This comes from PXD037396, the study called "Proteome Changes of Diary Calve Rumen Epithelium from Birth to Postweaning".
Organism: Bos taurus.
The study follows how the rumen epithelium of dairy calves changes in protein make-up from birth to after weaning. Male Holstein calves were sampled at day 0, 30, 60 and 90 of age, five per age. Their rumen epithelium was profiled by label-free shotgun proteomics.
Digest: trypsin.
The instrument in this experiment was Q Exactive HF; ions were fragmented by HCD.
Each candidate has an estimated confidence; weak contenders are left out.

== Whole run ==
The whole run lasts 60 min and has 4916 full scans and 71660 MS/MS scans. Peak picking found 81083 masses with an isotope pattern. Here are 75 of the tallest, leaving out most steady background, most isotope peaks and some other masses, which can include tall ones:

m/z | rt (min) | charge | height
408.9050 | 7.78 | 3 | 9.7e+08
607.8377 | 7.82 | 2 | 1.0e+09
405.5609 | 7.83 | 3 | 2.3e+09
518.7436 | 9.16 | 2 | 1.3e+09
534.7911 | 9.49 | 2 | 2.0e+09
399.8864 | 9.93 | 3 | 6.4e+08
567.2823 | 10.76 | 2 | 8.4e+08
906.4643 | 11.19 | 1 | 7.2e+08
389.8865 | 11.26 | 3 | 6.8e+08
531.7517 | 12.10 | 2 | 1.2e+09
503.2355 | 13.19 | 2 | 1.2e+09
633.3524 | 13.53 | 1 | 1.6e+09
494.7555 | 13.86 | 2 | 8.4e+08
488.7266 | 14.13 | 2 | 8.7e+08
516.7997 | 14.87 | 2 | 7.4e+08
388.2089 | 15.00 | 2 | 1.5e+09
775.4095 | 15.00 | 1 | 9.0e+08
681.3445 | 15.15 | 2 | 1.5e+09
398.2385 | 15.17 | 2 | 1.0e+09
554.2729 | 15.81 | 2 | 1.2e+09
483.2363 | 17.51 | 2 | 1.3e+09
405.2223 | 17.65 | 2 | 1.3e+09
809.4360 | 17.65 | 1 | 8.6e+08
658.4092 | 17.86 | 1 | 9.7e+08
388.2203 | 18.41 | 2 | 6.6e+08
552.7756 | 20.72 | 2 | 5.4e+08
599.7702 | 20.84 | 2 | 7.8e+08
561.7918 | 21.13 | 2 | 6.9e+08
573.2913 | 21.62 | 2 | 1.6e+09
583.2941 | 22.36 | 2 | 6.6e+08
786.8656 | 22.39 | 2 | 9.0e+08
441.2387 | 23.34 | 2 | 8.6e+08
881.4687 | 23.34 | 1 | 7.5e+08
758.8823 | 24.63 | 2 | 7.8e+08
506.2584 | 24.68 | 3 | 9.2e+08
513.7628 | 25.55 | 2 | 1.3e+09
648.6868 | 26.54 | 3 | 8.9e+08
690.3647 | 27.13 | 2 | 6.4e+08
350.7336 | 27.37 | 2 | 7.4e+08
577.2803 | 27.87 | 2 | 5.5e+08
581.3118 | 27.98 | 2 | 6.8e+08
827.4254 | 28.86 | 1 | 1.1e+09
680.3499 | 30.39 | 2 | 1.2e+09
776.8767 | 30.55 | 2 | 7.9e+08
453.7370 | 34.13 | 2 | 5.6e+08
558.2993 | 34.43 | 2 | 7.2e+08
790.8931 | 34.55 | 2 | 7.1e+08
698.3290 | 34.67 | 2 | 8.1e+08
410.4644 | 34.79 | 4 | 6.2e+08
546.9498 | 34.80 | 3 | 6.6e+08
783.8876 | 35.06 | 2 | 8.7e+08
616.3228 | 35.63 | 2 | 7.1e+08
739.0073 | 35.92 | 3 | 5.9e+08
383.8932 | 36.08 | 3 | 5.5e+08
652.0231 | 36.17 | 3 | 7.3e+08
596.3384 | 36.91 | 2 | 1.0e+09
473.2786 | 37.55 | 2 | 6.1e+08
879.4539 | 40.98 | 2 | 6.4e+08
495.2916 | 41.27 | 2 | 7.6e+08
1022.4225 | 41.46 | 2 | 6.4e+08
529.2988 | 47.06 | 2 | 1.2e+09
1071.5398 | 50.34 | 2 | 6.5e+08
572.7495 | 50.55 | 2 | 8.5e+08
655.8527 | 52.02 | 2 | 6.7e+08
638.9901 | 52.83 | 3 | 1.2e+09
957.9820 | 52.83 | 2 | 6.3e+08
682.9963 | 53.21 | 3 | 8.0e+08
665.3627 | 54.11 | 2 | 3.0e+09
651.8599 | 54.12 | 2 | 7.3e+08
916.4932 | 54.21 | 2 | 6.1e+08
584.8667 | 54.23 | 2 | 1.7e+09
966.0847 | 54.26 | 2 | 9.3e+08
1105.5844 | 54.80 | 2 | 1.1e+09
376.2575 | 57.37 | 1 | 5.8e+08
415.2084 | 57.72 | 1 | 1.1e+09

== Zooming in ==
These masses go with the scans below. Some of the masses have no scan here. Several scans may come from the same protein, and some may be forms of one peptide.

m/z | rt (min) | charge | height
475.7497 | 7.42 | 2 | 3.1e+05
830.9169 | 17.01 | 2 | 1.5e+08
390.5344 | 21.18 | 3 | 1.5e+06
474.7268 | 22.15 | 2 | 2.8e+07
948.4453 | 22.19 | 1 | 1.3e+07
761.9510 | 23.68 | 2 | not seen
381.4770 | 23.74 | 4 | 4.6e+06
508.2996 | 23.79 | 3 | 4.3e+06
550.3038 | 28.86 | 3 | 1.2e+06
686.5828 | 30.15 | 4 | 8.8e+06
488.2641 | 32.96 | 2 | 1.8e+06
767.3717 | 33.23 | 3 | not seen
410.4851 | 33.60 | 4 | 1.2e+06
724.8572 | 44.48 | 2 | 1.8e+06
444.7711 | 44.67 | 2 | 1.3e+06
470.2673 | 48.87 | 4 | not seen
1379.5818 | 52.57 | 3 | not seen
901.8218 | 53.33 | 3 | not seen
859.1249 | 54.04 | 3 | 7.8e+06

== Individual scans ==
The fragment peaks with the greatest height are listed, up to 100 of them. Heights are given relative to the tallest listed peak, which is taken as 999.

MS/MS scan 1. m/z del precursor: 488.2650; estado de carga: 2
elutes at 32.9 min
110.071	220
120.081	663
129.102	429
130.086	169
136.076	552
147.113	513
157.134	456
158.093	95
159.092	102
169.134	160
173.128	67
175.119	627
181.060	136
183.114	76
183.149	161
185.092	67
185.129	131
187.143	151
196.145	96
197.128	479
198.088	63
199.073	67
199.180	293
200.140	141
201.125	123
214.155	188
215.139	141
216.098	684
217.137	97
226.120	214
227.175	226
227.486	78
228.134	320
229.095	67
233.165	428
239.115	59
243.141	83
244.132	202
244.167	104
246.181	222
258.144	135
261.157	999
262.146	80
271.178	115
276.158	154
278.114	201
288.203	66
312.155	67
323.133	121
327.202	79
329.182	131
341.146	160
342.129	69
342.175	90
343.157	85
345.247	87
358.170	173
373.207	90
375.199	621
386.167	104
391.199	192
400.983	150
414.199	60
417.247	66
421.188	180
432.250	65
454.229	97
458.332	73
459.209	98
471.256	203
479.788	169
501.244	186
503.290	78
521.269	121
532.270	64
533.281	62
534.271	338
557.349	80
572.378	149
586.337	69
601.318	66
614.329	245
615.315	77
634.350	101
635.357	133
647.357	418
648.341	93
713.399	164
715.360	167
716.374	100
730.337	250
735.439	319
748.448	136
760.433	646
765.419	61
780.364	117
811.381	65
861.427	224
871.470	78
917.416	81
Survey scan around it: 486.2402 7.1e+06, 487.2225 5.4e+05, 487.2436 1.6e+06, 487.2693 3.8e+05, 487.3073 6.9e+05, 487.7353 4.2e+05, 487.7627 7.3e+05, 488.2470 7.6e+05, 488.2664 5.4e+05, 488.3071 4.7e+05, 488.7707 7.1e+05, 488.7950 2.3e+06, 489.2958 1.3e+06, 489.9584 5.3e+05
Interpreted peaks: 175.12 y1 +R | 421.19 y3 +MD | 534.27 y4 +I | 647.36 y5 +L | 760.43 y6 +L | 216.10 b2 +SQ | 329.18 b3 +L | 158.09 y1-17 | 871.47 y7-17 | 198.09 b2-18 | 199.07 b2-17 | 312.16 b3-17
Suggested sequence: SQLLIMDR
Estimated probability: 85%
Source protein: Syntaxin-binding protein 1 (STXBP2, F1MHC2)

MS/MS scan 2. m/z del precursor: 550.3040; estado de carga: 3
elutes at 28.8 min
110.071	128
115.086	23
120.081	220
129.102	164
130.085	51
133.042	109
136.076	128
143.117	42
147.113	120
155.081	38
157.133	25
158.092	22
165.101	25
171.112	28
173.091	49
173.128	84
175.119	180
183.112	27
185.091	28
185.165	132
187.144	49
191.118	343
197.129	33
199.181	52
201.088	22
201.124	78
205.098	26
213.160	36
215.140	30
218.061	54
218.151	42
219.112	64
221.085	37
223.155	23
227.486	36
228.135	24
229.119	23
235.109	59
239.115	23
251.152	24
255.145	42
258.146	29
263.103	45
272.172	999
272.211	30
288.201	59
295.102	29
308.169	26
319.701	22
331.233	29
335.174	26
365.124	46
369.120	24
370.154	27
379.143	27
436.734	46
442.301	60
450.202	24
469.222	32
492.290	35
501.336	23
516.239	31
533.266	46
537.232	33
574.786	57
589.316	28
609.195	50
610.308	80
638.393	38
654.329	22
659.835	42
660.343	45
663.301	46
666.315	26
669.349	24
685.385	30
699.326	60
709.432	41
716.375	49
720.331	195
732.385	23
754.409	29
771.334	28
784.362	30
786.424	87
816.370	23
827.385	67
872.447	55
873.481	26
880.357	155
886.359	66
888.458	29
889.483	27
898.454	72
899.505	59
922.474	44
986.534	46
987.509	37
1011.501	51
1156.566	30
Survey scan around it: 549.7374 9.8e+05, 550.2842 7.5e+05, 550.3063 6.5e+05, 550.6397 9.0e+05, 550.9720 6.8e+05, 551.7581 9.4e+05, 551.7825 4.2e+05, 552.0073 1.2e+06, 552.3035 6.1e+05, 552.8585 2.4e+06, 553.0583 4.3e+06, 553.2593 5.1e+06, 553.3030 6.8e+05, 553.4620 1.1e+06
Interpreted peaks: 147.11 y1 +K | 218.15 y2 +A | 331.23 y3 +L | 501.34 y5 +AV | 638.39 y6 +H | 319.70 y6^2 | 709.43 y7 +A | 732.39 y14^2 | 699.33 b7 | 827.39 b8 +Q | 1011.50 b10 +LA | 574.79 b11^2 +H | 610.31 b12^2 +A | 659.84 b13^2 +V | 716.38 b14^2 +L | 129.10 y1-18 | 130.09 y1-17 | 201.12 y2-17 | 110.07 immonium H
Suggested sequence: KGPEDTAQLAHAVLAK
Estimated probability: 99%
Source protein: Syntaxin-binding protein 1 (STXBP2, F1MHC2)
Apparently also in the isolation window: AFC[Carbamidomethyl]GFEDPR, 2+, precursor 549.74. Ions: 175.12 y1 | 219.11 b2 | 272.17 y2 | 379.14 b3 | 516.24 y4 | 663.30 y5 | 720.33 y6 | 880.36 y7

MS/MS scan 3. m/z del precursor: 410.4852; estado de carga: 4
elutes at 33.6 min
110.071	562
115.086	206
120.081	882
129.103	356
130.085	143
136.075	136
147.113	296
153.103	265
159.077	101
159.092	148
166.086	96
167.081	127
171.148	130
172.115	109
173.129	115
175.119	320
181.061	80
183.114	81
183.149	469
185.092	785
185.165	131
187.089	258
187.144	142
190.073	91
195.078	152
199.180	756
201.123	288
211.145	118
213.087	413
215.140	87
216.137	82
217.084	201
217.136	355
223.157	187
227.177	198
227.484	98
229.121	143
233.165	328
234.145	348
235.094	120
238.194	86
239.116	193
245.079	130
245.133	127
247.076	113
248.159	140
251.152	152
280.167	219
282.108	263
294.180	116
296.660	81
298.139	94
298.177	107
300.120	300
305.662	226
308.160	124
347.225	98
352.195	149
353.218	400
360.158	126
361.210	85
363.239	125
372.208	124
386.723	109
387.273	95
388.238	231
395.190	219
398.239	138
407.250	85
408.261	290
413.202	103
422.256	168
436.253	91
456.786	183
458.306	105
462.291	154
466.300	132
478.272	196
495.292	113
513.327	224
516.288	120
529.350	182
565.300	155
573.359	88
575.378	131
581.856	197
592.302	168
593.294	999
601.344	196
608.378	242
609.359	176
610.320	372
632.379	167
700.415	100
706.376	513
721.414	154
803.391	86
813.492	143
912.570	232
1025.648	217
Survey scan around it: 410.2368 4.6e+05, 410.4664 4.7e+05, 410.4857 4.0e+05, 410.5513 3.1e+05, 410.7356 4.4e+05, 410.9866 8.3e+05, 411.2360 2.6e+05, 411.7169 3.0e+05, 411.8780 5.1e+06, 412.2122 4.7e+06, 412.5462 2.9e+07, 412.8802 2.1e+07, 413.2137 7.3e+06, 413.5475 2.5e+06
Interpreted peaks: 147.11 y1 +K | 234.15 y2 +S | 813.49 y8 | 407.25 y8^2 | 912.57 y9 +V | 456.79 y9^2 | 1025.65 y10 +L | 513.33 y10^2 | 581.86 y11^2 +H | 388.24 y11^3 | 632.38 y12^2 +T | 361.21 b9^3 | 129.10 y1-18 | 130.09 y1-17 | 216.14 y2-18 | 398.24 y8-18^2 | 245.08 b2-18 | 235.09 a2 | 110.07 immonium H
Suggested sequence: MMLTHLVVRPGLGSK
Estimated probability: 98%
Source protein: Chromodomain-helicase-DNA-binding protein 4 (CHD4, F1N3F6)

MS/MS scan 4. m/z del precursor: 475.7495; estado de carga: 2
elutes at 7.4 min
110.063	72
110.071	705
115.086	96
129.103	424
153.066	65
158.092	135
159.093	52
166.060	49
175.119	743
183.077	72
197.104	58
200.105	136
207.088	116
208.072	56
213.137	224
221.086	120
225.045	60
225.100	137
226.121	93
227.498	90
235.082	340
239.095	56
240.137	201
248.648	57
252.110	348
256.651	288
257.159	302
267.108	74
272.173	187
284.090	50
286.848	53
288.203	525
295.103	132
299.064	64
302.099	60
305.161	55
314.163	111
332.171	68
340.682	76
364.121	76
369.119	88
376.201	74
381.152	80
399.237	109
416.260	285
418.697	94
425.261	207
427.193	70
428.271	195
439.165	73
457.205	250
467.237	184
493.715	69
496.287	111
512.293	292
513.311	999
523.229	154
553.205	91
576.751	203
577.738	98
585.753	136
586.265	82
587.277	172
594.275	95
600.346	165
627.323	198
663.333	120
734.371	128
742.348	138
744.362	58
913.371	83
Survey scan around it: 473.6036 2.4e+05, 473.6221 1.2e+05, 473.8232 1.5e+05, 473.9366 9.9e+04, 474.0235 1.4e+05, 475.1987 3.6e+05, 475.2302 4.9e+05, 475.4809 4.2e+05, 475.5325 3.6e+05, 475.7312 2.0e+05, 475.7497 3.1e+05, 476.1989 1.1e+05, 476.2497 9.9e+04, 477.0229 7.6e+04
Interpreted peaks: -
Suggested sequence: unidentified

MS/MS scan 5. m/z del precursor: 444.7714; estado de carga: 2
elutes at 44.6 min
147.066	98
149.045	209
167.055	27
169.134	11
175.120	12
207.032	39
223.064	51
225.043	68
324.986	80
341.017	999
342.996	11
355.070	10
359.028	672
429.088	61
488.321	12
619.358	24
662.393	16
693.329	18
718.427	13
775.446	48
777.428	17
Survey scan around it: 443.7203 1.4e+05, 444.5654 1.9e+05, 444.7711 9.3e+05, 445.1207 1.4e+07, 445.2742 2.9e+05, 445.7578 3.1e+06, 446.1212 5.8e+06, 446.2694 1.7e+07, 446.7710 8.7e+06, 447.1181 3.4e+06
Interpreted peaks: 175.12 y1 +R | 488.32 y4 +SLI | 619.36 y5 +M | 718.43 y6 +V | 775.45 y7 +G
Suggested sequence: IGVMSLIR
Estimated probability: 90%
Source protein: Chromodomain-helicase-DNA-binding protein 4 (CHD4, F1N3F6)

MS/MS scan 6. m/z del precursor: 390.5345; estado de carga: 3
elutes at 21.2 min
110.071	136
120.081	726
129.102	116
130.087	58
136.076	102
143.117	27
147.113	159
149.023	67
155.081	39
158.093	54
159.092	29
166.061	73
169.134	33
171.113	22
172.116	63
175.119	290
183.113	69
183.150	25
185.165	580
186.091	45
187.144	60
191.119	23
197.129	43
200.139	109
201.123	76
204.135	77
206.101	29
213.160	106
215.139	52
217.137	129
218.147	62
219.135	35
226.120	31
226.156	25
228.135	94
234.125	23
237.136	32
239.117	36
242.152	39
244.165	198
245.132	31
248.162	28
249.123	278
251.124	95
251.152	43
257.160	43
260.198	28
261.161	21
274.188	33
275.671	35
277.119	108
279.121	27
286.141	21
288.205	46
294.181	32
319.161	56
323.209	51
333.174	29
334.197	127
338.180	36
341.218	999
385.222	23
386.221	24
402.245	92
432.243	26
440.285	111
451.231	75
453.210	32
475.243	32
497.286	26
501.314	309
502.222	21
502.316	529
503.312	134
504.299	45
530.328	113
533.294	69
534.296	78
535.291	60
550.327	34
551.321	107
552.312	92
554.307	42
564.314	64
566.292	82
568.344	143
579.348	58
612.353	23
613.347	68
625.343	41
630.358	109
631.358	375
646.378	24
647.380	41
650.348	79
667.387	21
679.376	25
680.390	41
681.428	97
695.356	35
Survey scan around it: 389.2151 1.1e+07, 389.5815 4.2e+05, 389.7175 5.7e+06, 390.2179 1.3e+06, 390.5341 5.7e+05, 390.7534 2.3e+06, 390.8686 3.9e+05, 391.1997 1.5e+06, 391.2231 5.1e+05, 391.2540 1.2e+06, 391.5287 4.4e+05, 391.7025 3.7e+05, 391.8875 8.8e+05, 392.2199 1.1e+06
Interpreted peaks: 175.12 y1 +R | 451.23 y3 +FE | 226.12 y3^2 | 564.31 y4 +L | 695.36 y5 +M | 239.12 b2 +TH | 338.18 b3 +V | 475.24 b4 +H | 158.09 y1-17 | 110.07 immonium H | 120.08 immonium F
Suggested sequence: THVHMLFER
Estimated probability: 98%
Source protein: glucuronosyltransferase (UGT1A6, A0AAA9T4Q6)
Apparently also in the isolation window: VIQVPPK, 2+, precursor 390.75. Ions: 147.11 y1 | 213.16 b2 | 244.17 y2 | 341.22 b3 | 440.29 b4 | 568.34 y5 | 681.43 y6

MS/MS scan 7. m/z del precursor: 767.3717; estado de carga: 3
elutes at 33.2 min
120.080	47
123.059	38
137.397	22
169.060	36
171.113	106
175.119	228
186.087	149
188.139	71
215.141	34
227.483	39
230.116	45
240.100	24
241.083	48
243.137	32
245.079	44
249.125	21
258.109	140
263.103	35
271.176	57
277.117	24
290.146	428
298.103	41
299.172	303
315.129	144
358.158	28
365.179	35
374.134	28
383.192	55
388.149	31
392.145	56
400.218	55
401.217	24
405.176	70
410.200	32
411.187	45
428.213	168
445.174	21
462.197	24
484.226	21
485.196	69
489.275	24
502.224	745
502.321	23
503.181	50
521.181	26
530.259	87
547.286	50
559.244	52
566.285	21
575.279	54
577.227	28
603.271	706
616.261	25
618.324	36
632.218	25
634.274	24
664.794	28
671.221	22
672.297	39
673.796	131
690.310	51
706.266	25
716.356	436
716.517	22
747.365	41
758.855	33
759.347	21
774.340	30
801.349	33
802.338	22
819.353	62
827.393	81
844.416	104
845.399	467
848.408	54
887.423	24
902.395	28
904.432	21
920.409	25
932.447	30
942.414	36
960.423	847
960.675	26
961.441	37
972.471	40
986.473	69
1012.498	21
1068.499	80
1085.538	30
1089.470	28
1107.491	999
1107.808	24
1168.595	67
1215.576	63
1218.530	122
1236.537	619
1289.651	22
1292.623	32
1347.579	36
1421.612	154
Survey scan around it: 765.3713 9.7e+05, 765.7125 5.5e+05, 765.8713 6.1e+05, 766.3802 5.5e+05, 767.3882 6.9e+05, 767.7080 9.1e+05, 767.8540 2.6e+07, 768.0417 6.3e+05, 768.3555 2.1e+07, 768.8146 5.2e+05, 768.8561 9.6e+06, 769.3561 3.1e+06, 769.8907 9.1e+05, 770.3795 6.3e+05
Interpreted peaks: 175.12 y1 +R | 489.28 y4 +GEK | 618.32 y5 +E | 747.37 y6 +E | 848.41 y7 +T | 1068.50 y9 +GY | 1215.58 y10 +F | 986.47 b10 | 1085.54 b11 +V | 1289.65 b13 +FG | 365.18 y6-18^2 | 120.08 immonium F
Suggested sequence: KGSLESPATDVFGYTEEGEKR
Estimated probability: 90%
Source protein: 26S proteasome non-ATPase regulatory subunit 12 (PSMD12, Q2KJ25)
Apparently also in the isolation window: LGQEFDEITPDDR, 2+, precursor 767.85. Ions: 171.11 b2 | 290.15 y2 | 299.17 b3 | 405.18 y3 | 428.21 b4 | 502.22 y4 | 575.28 b5 | 603.27 y5 | 690.31 b6 | 716.36 y6 | 819.35 b7 | 845.40 y7 | 960.42 y8 | 1107.49 y9 | 1236.54 y10 | 1421.61 y12

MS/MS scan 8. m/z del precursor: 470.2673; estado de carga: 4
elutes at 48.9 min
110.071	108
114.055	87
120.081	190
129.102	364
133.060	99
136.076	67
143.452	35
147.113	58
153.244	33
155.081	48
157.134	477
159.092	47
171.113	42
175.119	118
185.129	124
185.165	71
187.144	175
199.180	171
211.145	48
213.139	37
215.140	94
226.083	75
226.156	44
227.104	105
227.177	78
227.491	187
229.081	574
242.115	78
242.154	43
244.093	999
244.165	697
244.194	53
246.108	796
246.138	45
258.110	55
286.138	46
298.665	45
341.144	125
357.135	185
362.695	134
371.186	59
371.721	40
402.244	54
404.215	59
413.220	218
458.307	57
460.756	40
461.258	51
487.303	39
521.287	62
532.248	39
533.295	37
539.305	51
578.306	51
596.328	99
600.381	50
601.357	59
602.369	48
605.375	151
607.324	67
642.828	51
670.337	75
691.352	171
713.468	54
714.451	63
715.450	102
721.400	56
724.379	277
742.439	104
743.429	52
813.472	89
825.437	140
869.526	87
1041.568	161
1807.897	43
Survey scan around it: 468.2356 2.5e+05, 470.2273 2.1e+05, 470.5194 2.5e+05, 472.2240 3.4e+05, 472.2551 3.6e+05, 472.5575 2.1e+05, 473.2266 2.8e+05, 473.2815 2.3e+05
Interpreted peaks: 175.12 y1 +R | 458.31 y4 +LLG | 605.38 y5 +F | 742.44 y6 +H | 371.72 y6^2 | 813.47 y7 +A | 1041.57 y9 +PM | 521.29 y9^2 | 578.31 y10^2 +N | 642.83 y11^2 +E | 691.35 y12^2 +P | 185.13 b2 +AI | 533.30 b10^2 | 157.13 a2 | 341.14 int. PEN | 110.07 immonium H | 120.08 immonium F
Suggested sequence: AIALKPENPMAHFLLGR
Estimated probability: 99%
Source protein: Regulator of microtubule dynamics protein 3 (RMDN3, Q1JQC5)

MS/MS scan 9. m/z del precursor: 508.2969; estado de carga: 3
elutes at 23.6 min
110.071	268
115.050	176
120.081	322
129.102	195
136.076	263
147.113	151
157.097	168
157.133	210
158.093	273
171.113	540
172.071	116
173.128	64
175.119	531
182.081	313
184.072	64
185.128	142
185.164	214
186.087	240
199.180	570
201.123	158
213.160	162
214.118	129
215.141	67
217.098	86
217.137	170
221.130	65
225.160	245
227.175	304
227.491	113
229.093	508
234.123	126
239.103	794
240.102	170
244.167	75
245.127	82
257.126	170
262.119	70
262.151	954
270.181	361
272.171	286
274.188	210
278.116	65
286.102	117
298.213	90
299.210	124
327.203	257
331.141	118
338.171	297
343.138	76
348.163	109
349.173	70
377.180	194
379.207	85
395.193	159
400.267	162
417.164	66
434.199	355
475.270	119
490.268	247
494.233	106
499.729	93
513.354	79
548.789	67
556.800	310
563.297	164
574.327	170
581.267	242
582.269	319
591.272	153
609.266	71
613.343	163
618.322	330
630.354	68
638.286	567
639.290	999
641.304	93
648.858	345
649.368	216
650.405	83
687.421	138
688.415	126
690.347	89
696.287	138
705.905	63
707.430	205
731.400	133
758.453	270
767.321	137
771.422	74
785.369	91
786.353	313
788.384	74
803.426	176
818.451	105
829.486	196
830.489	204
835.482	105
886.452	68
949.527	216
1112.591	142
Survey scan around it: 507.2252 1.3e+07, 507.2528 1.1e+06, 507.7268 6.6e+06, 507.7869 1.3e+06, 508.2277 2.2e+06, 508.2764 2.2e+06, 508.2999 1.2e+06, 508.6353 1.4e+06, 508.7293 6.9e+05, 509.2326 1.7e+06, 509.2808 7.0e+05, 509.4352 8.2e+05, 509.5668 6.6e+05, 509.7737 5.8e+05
Interpreted peaks: 175.12 y1 +R | 272.17 y2 +P | 400.27 y3 +K | 513.35 y4 +I | 650.41 y5 +H | 707.43 y6 +G | 835.48 y7 +Q | 949.53 y8 +N | 475.27 y8^2 | 1112.59 y9 +Y | 556.80 y9^2 | 613.34 y10^2 +L | 648.86 y11^2 +A | 227.18 b2 +LL | 298.21 b3 +A | 158.09 y1-17 | 818.45 y7-17 | 199.18 a2 | 110.07 immonium H | 136.08 immonium Y
Suggested sequence: LLALYNQGHIKPR
Estimated probability: 99%
Source protein: Synaptic vesicle membrane protein VAT-1 homolog (VAT1, F1MUP9)
Apparently also in the isolation window: GGNFGFGDSR, 2+, precursor 507.22. Ions: 115.05 b2 | 229.09 b3 | 262.15 y2 | 377.18 y3 | 434.20 y4 | 581.27 y5 | 638.29 y6

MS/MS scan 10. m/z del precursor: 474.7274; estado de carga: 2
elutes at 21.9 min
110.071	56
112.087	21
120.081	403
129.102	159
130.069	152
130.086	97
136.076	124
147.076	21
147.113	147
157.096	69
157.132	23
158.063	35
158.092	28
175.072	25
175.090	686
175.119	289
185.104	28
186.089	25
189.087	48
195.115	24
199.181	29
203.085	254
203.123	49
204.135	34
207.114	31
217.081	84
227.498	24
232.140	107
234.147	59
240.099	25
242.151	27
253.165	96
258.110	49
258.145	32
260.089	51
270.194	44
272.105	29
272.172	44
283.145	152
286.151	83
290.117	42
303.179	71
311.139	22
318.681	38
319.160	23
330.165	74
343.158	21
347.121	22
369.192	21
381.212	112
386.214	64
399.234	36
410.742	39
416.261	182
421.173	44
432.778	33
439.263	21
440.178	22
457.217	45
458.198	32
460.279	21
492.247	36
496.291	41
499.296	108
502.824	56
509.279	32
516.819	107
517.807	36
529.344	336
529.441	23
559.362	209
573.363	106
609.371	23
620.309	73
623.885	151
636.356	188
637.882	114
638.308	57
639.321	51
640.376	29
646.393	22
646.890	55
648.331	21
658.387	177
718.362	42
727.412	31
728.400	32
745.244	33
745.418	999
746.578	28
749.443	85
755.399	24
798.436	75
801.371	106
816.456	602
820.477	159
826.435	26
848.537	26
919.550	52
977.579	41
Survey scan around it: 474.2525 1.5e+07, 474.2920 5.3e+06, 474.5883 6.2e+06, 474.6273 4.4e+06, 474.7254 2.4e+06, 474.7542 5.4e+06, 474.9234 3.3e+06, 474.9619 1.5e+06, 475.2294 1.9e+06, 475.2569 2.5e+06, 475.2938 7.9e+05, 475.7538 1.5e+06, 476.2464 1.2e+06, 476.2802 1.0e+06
Interpreted peaks: 147.11 y1 +K | 234.15 y2 +S | 381.21 y3 +F | 509.28 y4 +Q | 638.31 y5 +E | 801.37 y6 +Y | 311.14 b2 +FY | 440.18 b3 +E | 129.10 y1-18 | 130.09 y1-17 | 492.25 y4-17 | 620.31 y5-18 | 283.15 a2 | 120.08 immonium F | 136.08 immonium Y
Suggested sequence: FYEQFSK
Estimated probability: 99%
Source protein: Heat shock protein HSP 90-alpha (HSP90AA1, Q76LV2)
Apparently also in the isolation window: MASELLQR, 2+, precursor 474.25. Ions: 175.12 y1 | 203.09 b2 | 290.12 b3 | 303.18 y2 | 416.26 y3 | 529.34 y4 | 658.39 y5 | 745.42 y6 | 816.46 y7

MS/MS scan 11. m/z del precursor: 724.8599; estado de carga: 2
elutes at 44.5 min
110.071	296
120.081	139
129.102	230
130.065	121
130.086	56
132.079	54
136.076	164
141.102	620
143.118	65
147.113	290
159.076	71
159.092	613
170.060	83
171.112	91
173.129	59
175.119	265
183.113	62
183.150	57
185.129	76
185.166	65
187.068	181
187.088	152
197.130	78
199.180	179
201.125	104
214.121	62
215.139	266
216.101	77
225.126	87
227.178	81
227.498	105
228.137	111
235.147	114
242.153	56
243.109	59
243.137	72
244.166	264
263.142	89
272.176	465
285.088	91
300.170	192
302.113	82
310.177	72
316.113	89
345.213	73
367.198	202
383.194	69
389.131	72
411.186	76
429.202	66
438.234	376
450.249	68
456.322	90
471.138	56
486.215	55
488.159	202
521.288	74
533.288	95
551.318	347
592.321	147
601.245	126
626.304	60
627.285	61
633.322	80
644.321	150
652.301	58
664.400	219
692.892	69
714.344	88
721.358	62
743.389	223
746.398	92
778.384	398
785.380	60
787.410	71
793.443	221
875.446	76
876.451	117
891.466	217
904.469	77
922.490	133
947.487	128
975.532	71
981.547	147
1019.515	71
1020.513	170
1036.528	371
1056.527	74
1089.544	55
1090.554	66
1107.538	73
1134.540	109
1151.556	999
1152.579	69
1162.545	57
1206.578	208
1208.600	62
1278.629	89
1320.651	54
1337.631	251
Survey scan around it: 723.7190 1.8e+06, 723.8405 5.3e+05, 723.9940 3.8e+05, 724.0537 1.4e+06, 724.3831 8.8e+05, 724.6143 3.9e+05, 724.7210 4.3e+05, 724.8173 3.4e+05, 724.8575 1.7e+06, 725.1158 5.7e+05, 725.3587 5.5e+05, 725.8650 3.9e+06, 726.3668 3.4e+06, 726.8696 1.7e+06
Interpreted peaks: 175.12 y1 +R | 450.25 y4 +GAF | 521.29 y5 +A | 592.32 y6 +A | 721.36 y7 +E | 778.38 y8 +G | 891.47 y9 +L | 1020.51 y10 +E | 1206.58 y12 +GE | 243.14 b2 +EL | 429.20 b4 +GE | 225.13 b2-18 | 411.19 b4-18 | 215.14 a2 | 120.08 immonium F
Suggested sequence: ELGEELGEAAGAFR
Estimated probability: 90%
Source protein: U8 snoRNA-decapping enzyme (NUDT16, A1A4Q9)

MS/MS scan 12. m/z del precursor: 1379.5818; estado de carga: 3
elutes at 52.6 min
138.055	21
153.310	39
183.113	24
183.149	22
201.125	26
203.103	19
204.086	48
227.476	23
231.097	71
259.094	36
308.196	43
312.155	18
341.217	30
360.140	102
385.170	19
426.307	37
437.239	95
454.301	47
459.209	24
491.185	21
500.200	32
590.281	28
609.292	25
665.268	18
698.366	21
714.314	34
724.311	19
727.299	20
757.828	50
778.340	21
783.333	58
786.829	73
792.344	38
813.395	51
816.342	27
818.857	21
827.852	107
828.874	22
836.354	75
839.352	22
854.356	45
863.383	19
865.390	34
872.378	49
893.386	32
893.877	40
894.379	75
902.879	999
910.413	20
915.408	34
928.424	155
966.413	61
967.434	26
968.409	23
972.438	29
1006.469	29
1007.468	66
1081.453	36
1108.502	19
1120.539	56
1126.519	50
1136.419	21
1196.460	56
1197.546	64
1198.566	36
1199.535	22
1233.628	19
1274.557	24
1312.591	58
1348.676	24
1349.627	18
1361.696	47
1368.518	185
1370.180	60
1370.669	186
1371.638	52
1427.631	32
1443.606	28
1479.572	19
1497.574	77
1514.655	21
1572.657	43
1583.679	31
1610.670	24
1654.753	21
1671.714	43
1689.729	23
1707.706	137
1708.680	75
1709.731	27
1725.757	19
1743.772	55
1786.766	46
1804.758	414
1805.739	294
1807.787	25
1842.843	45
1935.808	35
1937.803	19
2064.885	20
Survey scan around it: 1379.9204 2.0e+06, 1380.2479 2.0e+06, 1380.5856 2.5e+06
Interpreted peaks: 778.34 y6 | 966.41 y8 +TS | 1081.45 y9 +D | 1196.46 y10 +D | 1368.52 y12 +GD | 1497.57 y13 +E | 1610.67 y14 +L | 1707.71 y15 +P | 854.36 y15^2 | 1804.76 y16 +P | 902.88 y16^2 | 1935.81 y17 +M | 968.41 y17^2 | 341.22 b4 | 454.30 b5 +I | 698.37 b7 +DE | 813.40 b8 +D | 928.42 b9 +D | 1126.52 b11 +PT | 1197.55 b12 +A | 1312.59 b13 +D | 1427.63 b14 +D | 1514.66 b15 +S | 1743.77 b18 +SAA | 1842.84 b19 +V | 1479.57 y13-18 | 1786.77 y16-18 | 893.88 y16-18^2 | 894.38 y16-17^2 | 910.41 b9-18 | 1007.47 b10-18 | 1108.50 b11-18 | 1583.68 b16-18 | 1725.76 b18-18 | 426.31 a5 | 183.11 int. VT-18 | 201.13 int. VT | 203.10 int. TE-28 | 231.10 int. TE | 259.09 int. EE | 308.20 int. PPL | 360.14 int. TEE | 385.17 int. DPTA | 437.24 int. PPLE | 459.21 int. VTEE | 500.20 int. PTADD | 609.29 int. PPLEGD
Suggested sequence: LGLGIDEDDPTADDSSAAVTEEMPPLEGDDDTSRMEEVD
Estimated probability: 99%
Source protein: Heat shock protein HSP 90-alpha (HSP90AA1, Q76LV2)

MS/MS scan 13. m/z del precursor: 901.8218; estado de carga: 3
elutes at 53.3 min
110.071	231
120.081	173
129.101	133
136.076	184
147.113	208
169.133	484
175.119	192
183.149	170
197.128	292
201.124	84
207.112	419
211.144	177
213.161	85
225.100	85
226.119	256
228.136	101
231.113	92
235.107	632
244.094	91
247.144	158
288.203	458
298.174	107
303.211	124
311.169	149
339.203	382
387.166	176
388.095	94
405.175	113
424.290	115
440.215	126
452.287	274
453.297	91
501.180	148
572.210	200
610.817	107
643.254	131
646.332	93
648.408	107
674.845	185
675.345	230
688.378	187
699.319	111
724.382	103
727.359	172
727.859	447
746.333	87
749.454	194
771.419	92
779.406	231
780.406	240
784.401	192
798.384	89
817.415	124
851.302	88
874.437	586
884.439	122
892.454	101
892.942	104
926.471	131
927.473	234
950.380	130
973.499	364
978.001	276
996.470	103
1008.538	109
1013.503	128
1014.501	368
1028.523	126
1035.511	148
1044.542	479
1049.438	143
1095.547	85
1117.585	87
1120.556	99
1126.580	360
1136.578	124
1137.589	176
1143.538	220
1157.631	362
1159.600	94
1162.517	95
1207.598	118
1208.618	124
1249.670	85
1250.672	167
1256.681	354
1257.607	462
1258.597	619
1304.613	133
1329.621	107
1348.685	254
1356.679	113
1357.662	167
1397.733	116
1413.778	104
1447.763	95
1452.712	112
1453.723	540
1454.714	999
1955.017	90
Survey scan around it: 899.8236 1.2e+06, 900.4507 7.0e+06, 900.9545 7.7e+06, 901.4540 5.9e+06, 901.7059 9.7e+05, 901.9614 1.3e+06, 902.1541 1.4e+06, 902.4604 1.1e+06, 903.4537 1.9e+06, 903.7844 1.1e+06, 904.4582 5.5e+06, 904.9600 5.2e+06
Interpreted peaks: 147.11 y1 +K | 303.21 y2 +R | 688.38 y6 | 817.42 y7 +E | 874.44 y8 +G | 973.50 y9 +V | 1044.54 y10 +A | 1157.63 y11 +I | 1256.68 y12 +V | 1955.02 y20 | 978.00 y20^2 | 1028.52 y21^2 +T | 1126.58 y23^2 +PV | 211.14 b2 +LP | 339.20 b3 +Q | 452.29 b4 +L | 648.41 b6 +PV | 749.45 b7 +T | 1348.69 b14 | 1447.76 b15 +V | 129.10 y1-18 | 892.45 y18-17^2 | 1117.59 y23-18^2 | 183.15 a2 | 424.29 a4 | 228.14 int. AGV | 244.09 int. GEG | 298.17 int. PVT | 387.17 int. TPGM
Suggested sequence: LPQLPVTPGMEGAGVVIAVGEGVNDRK
Estimated probability: 99%
Source protein: Synaptic vesicle membrane protein VAT-1 homolog (VAT1, F1MUP9)
Apparently also in the isolation window: AYLPVNESFGFTADLR, 2+, precursor 900.45. Ions: 175.12 y1 | 235.11 b2 | 288.20 y2 | 779.41 y7 | 926.47 y8 | 1013.50 y9 | 1452.71 y13

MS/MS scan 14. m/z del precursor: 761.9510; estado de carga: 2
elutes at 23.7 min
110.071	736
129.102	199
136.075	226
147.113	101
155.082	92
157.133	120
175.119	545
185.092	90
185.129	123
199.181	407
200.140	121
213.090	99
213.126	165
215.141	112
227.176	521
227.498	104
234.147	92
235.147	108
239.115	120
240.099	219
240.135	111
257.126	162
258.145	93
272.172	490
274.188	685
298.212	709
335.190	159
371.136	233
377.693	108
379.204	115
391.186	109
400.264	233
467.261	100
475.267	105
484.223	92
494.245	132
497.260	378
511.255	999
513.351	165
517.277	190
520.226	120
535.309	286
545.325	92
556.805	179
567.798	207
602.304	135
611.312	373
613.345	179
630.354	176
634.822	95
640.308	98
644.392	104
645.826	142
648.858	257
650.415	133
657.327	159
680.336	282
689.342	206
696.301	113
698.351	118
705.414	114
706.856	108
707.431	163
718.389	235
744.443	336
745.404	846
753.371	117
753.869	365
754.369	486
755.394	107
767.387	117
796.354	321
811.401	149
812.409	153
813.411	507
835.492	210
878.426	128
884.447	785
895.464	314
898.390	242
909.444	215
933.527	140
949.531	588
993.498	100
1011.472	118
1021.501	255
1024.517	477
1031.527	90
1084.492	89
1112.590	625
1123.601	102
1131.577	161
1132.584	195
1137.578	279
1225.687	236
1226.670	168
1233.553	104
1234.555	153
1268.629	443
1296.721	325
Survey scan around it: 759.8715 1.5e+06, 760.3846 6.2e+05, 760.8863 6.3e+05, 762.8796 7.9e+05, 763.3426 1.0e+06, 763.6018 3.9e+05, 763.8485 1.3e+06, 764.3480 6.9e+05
The same neutral mass as scan 9, at another charge and at about the same time. Recurring here: scan 9's y6, y7, y8, y8^2, y9, y9^2, y10^2 and y11^2.
Interpreted peaks: 175.12 y1 +R | 272.17 y2 +P | 400.26 y3 +K | 513.35 y4 +I | 650.42 y5 +H | 707.43 y6 +G | 835.49 y7 +Q | 949.53 y8 +N | 475.27 y8^2 | 1112.59 y9 +Y | 556.81 y9^2 | 1225.69 y10 +L | 613.35 y10^2 | 1296.72 y11 +A | 648.86 y11^2 | 705.41 y12^2 +L | 227.18 b2 +LL | 298.21 b3 +A | 497.26 b9-17^2 | 199.18 a2 | 110.07 immonium H | 136.08 immonium Y
Suggested sequence: LLALYNQGHIKPR
Estimated probability: 99%
Source protein: Synaptic vesicle membrane protein VAT-1 homolog (VAT1, F1MUP9)

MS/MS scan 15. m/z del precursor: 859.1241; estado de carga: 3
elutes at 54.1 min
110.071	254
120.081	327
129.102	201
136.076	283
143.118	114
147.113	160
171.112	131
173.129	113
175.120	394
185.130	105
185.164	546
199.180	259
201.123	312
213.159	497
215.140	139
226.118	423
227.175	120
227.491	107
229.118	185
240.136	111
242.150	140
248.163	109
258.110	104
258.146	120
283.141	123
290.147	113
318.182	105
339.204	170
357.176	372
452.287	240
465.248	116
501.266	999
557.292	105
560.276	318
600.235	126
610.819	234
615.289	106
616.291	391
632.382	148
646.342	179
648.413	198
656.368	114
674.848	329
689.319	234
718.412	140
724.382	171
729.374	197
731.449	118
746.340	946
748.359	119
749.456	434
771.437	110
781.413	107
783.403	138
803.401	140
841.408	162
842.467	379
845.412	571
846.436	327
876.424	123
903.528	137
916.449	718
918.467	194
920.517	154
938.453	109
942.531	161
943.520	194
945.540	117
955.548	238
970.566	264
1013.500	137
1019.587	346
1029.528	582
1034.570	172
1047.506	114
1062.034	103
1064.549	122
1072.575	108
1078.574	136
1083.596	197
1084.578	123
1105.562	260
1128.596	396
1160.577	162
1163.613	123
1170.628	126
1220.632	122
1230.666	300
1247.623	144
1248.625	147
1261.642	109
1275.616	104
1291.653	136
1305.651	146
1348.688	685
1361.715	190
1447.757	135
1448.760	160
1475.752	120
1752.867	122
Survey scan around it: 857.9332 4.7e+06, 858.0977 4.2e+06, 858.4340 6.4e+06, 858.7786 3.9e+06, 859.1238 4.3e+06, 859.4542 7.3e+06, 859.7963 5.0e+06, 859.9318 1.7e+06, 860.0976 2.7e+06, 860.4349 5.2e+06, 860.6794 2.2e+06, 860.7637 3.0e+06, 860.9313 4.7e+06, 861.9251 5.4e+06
Compared with scan 13, the neutral mass is about 128.09 Da lighter. Shared peaks include scan 13's b3, b4, b6, b7, b14 and b15. Shifted by that mass: scan 13's y2 to 175.12 (y1 here), y6 to 560.28 (y5 here), y7 to 689.32 (y6 here), y8 to 746.34 (y7 here), y9 to 845.41 (y8 here).
Interpreted peaks: 175.12 y1 +R | 290.15 y2 +D | 560.28 y5 +GVN | 689.32 y6 +E | 746.34 y7 +G | 845.41 y8 +V | 916.45 y9 +A | 1029.53 y10 +I | 1128.60 y11 +V | 339.20 b3 +LPQ | 452.29 b4 +L | 648.41 b6 +PV | 749.46 b7 +T | 903.53 b9 +PG | 1034.57 b10 +M | 1163.61 b11 +E | 1220.63 b12 +G | 1291.65 b13 +A | 1348.69 b14 +G | 1447.76 b15 +V | 731.45 b7-18 | 258.11 int. EGA | 357.18 int. AVGE | 1448.76 b15 iso1
Suggested sequence: LPQLPVTPGMEGAGVVIAVGEGVNDR
Estimated probability: 90%
Competing matches: PLQLPVTPGMEGAGVVIAVGEGVNDR (5%)
Source protein: Synaptic vesicle membrane protein VAT-1 homolog (VAT1, F1MUP9)

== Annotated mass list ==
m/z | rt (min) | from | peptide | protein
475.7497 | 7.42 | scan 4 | unlabelled | -
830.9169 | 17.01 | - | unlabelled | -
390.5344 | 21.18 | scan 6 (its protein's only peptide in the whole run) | THVHMLFER | UGT1A6 (rests on one peptide)
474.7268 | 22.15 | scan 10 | FYEQFSK | HSP90AA1
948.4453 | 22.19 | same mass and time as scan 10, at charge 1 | FYEQFSK | HSP90AA1
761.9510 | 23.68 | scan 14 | LLALYNQGHIKPR | VAT1
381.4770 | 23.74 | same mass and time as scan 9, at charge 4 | LLALYNQGHIKPR | VAT1
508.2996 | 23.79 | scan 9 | LLALYNQGHIKPR | VAT1
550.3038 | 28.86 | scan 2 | KGPEDTAQLAHAVLAK | STXBP2
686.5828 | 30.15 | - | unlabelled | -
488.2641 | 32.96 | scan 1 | SQLLIMDR | STXBP2
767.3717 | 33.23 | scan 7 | KGSLESPATDVFGYTEEGEKR | PSMD12
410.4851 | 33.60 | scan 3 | MMLTHLVVRPGLGSK | CHD4
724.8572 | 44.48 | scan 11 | ELGEELGEAAGAFR | NUDT16
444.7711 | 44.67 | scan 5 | IGVMSLIR | CHD4
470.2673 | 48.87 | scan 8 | AIALKPENPMAHFLLGR | RMDN3
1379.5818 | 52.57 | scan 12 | LGLGIDEDDPTADDSSAAVTEEMPPLEGDDDTSRMEEVD | HSP90AA1
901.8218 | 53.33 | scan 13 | LPQLPVTPGMEGAGVVIAVGEGVNDRK | VAT1
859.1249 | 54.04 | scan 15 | LPQLPVTPGMEGAGVVIAVGEGVNDR | VAT1

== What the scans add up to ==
- Scans 1 and 2: 2 peptides of Syntaxin-binding protein 1 (STXBP2, F1MHC2). These scans cover residues 193-208 and 228-235 of its 596 residues.
- Scans 3 and 5: 2 peptides of Chromodomain-helicase-DNA-binding protein 4 (CHD4, F1N3F6). These scans cover residues 1192-1206 and 1524-1531 of its 1940 residues.
- Scans 9, 13, 14 and 15: 3 peptides of Synaptic vesicle membrane protein VAT-1 homolog (VAT1, F1MUP9). These scans cover residues 112-138 and 354-366 of its 402 residues.
- Scans 10 and 12: 2 peptides of Heat shock protein HSP 90-alpha (HSP90AA1, Q76LV2). These scans cover residues 438-444 and 695-733 of its 733 residues.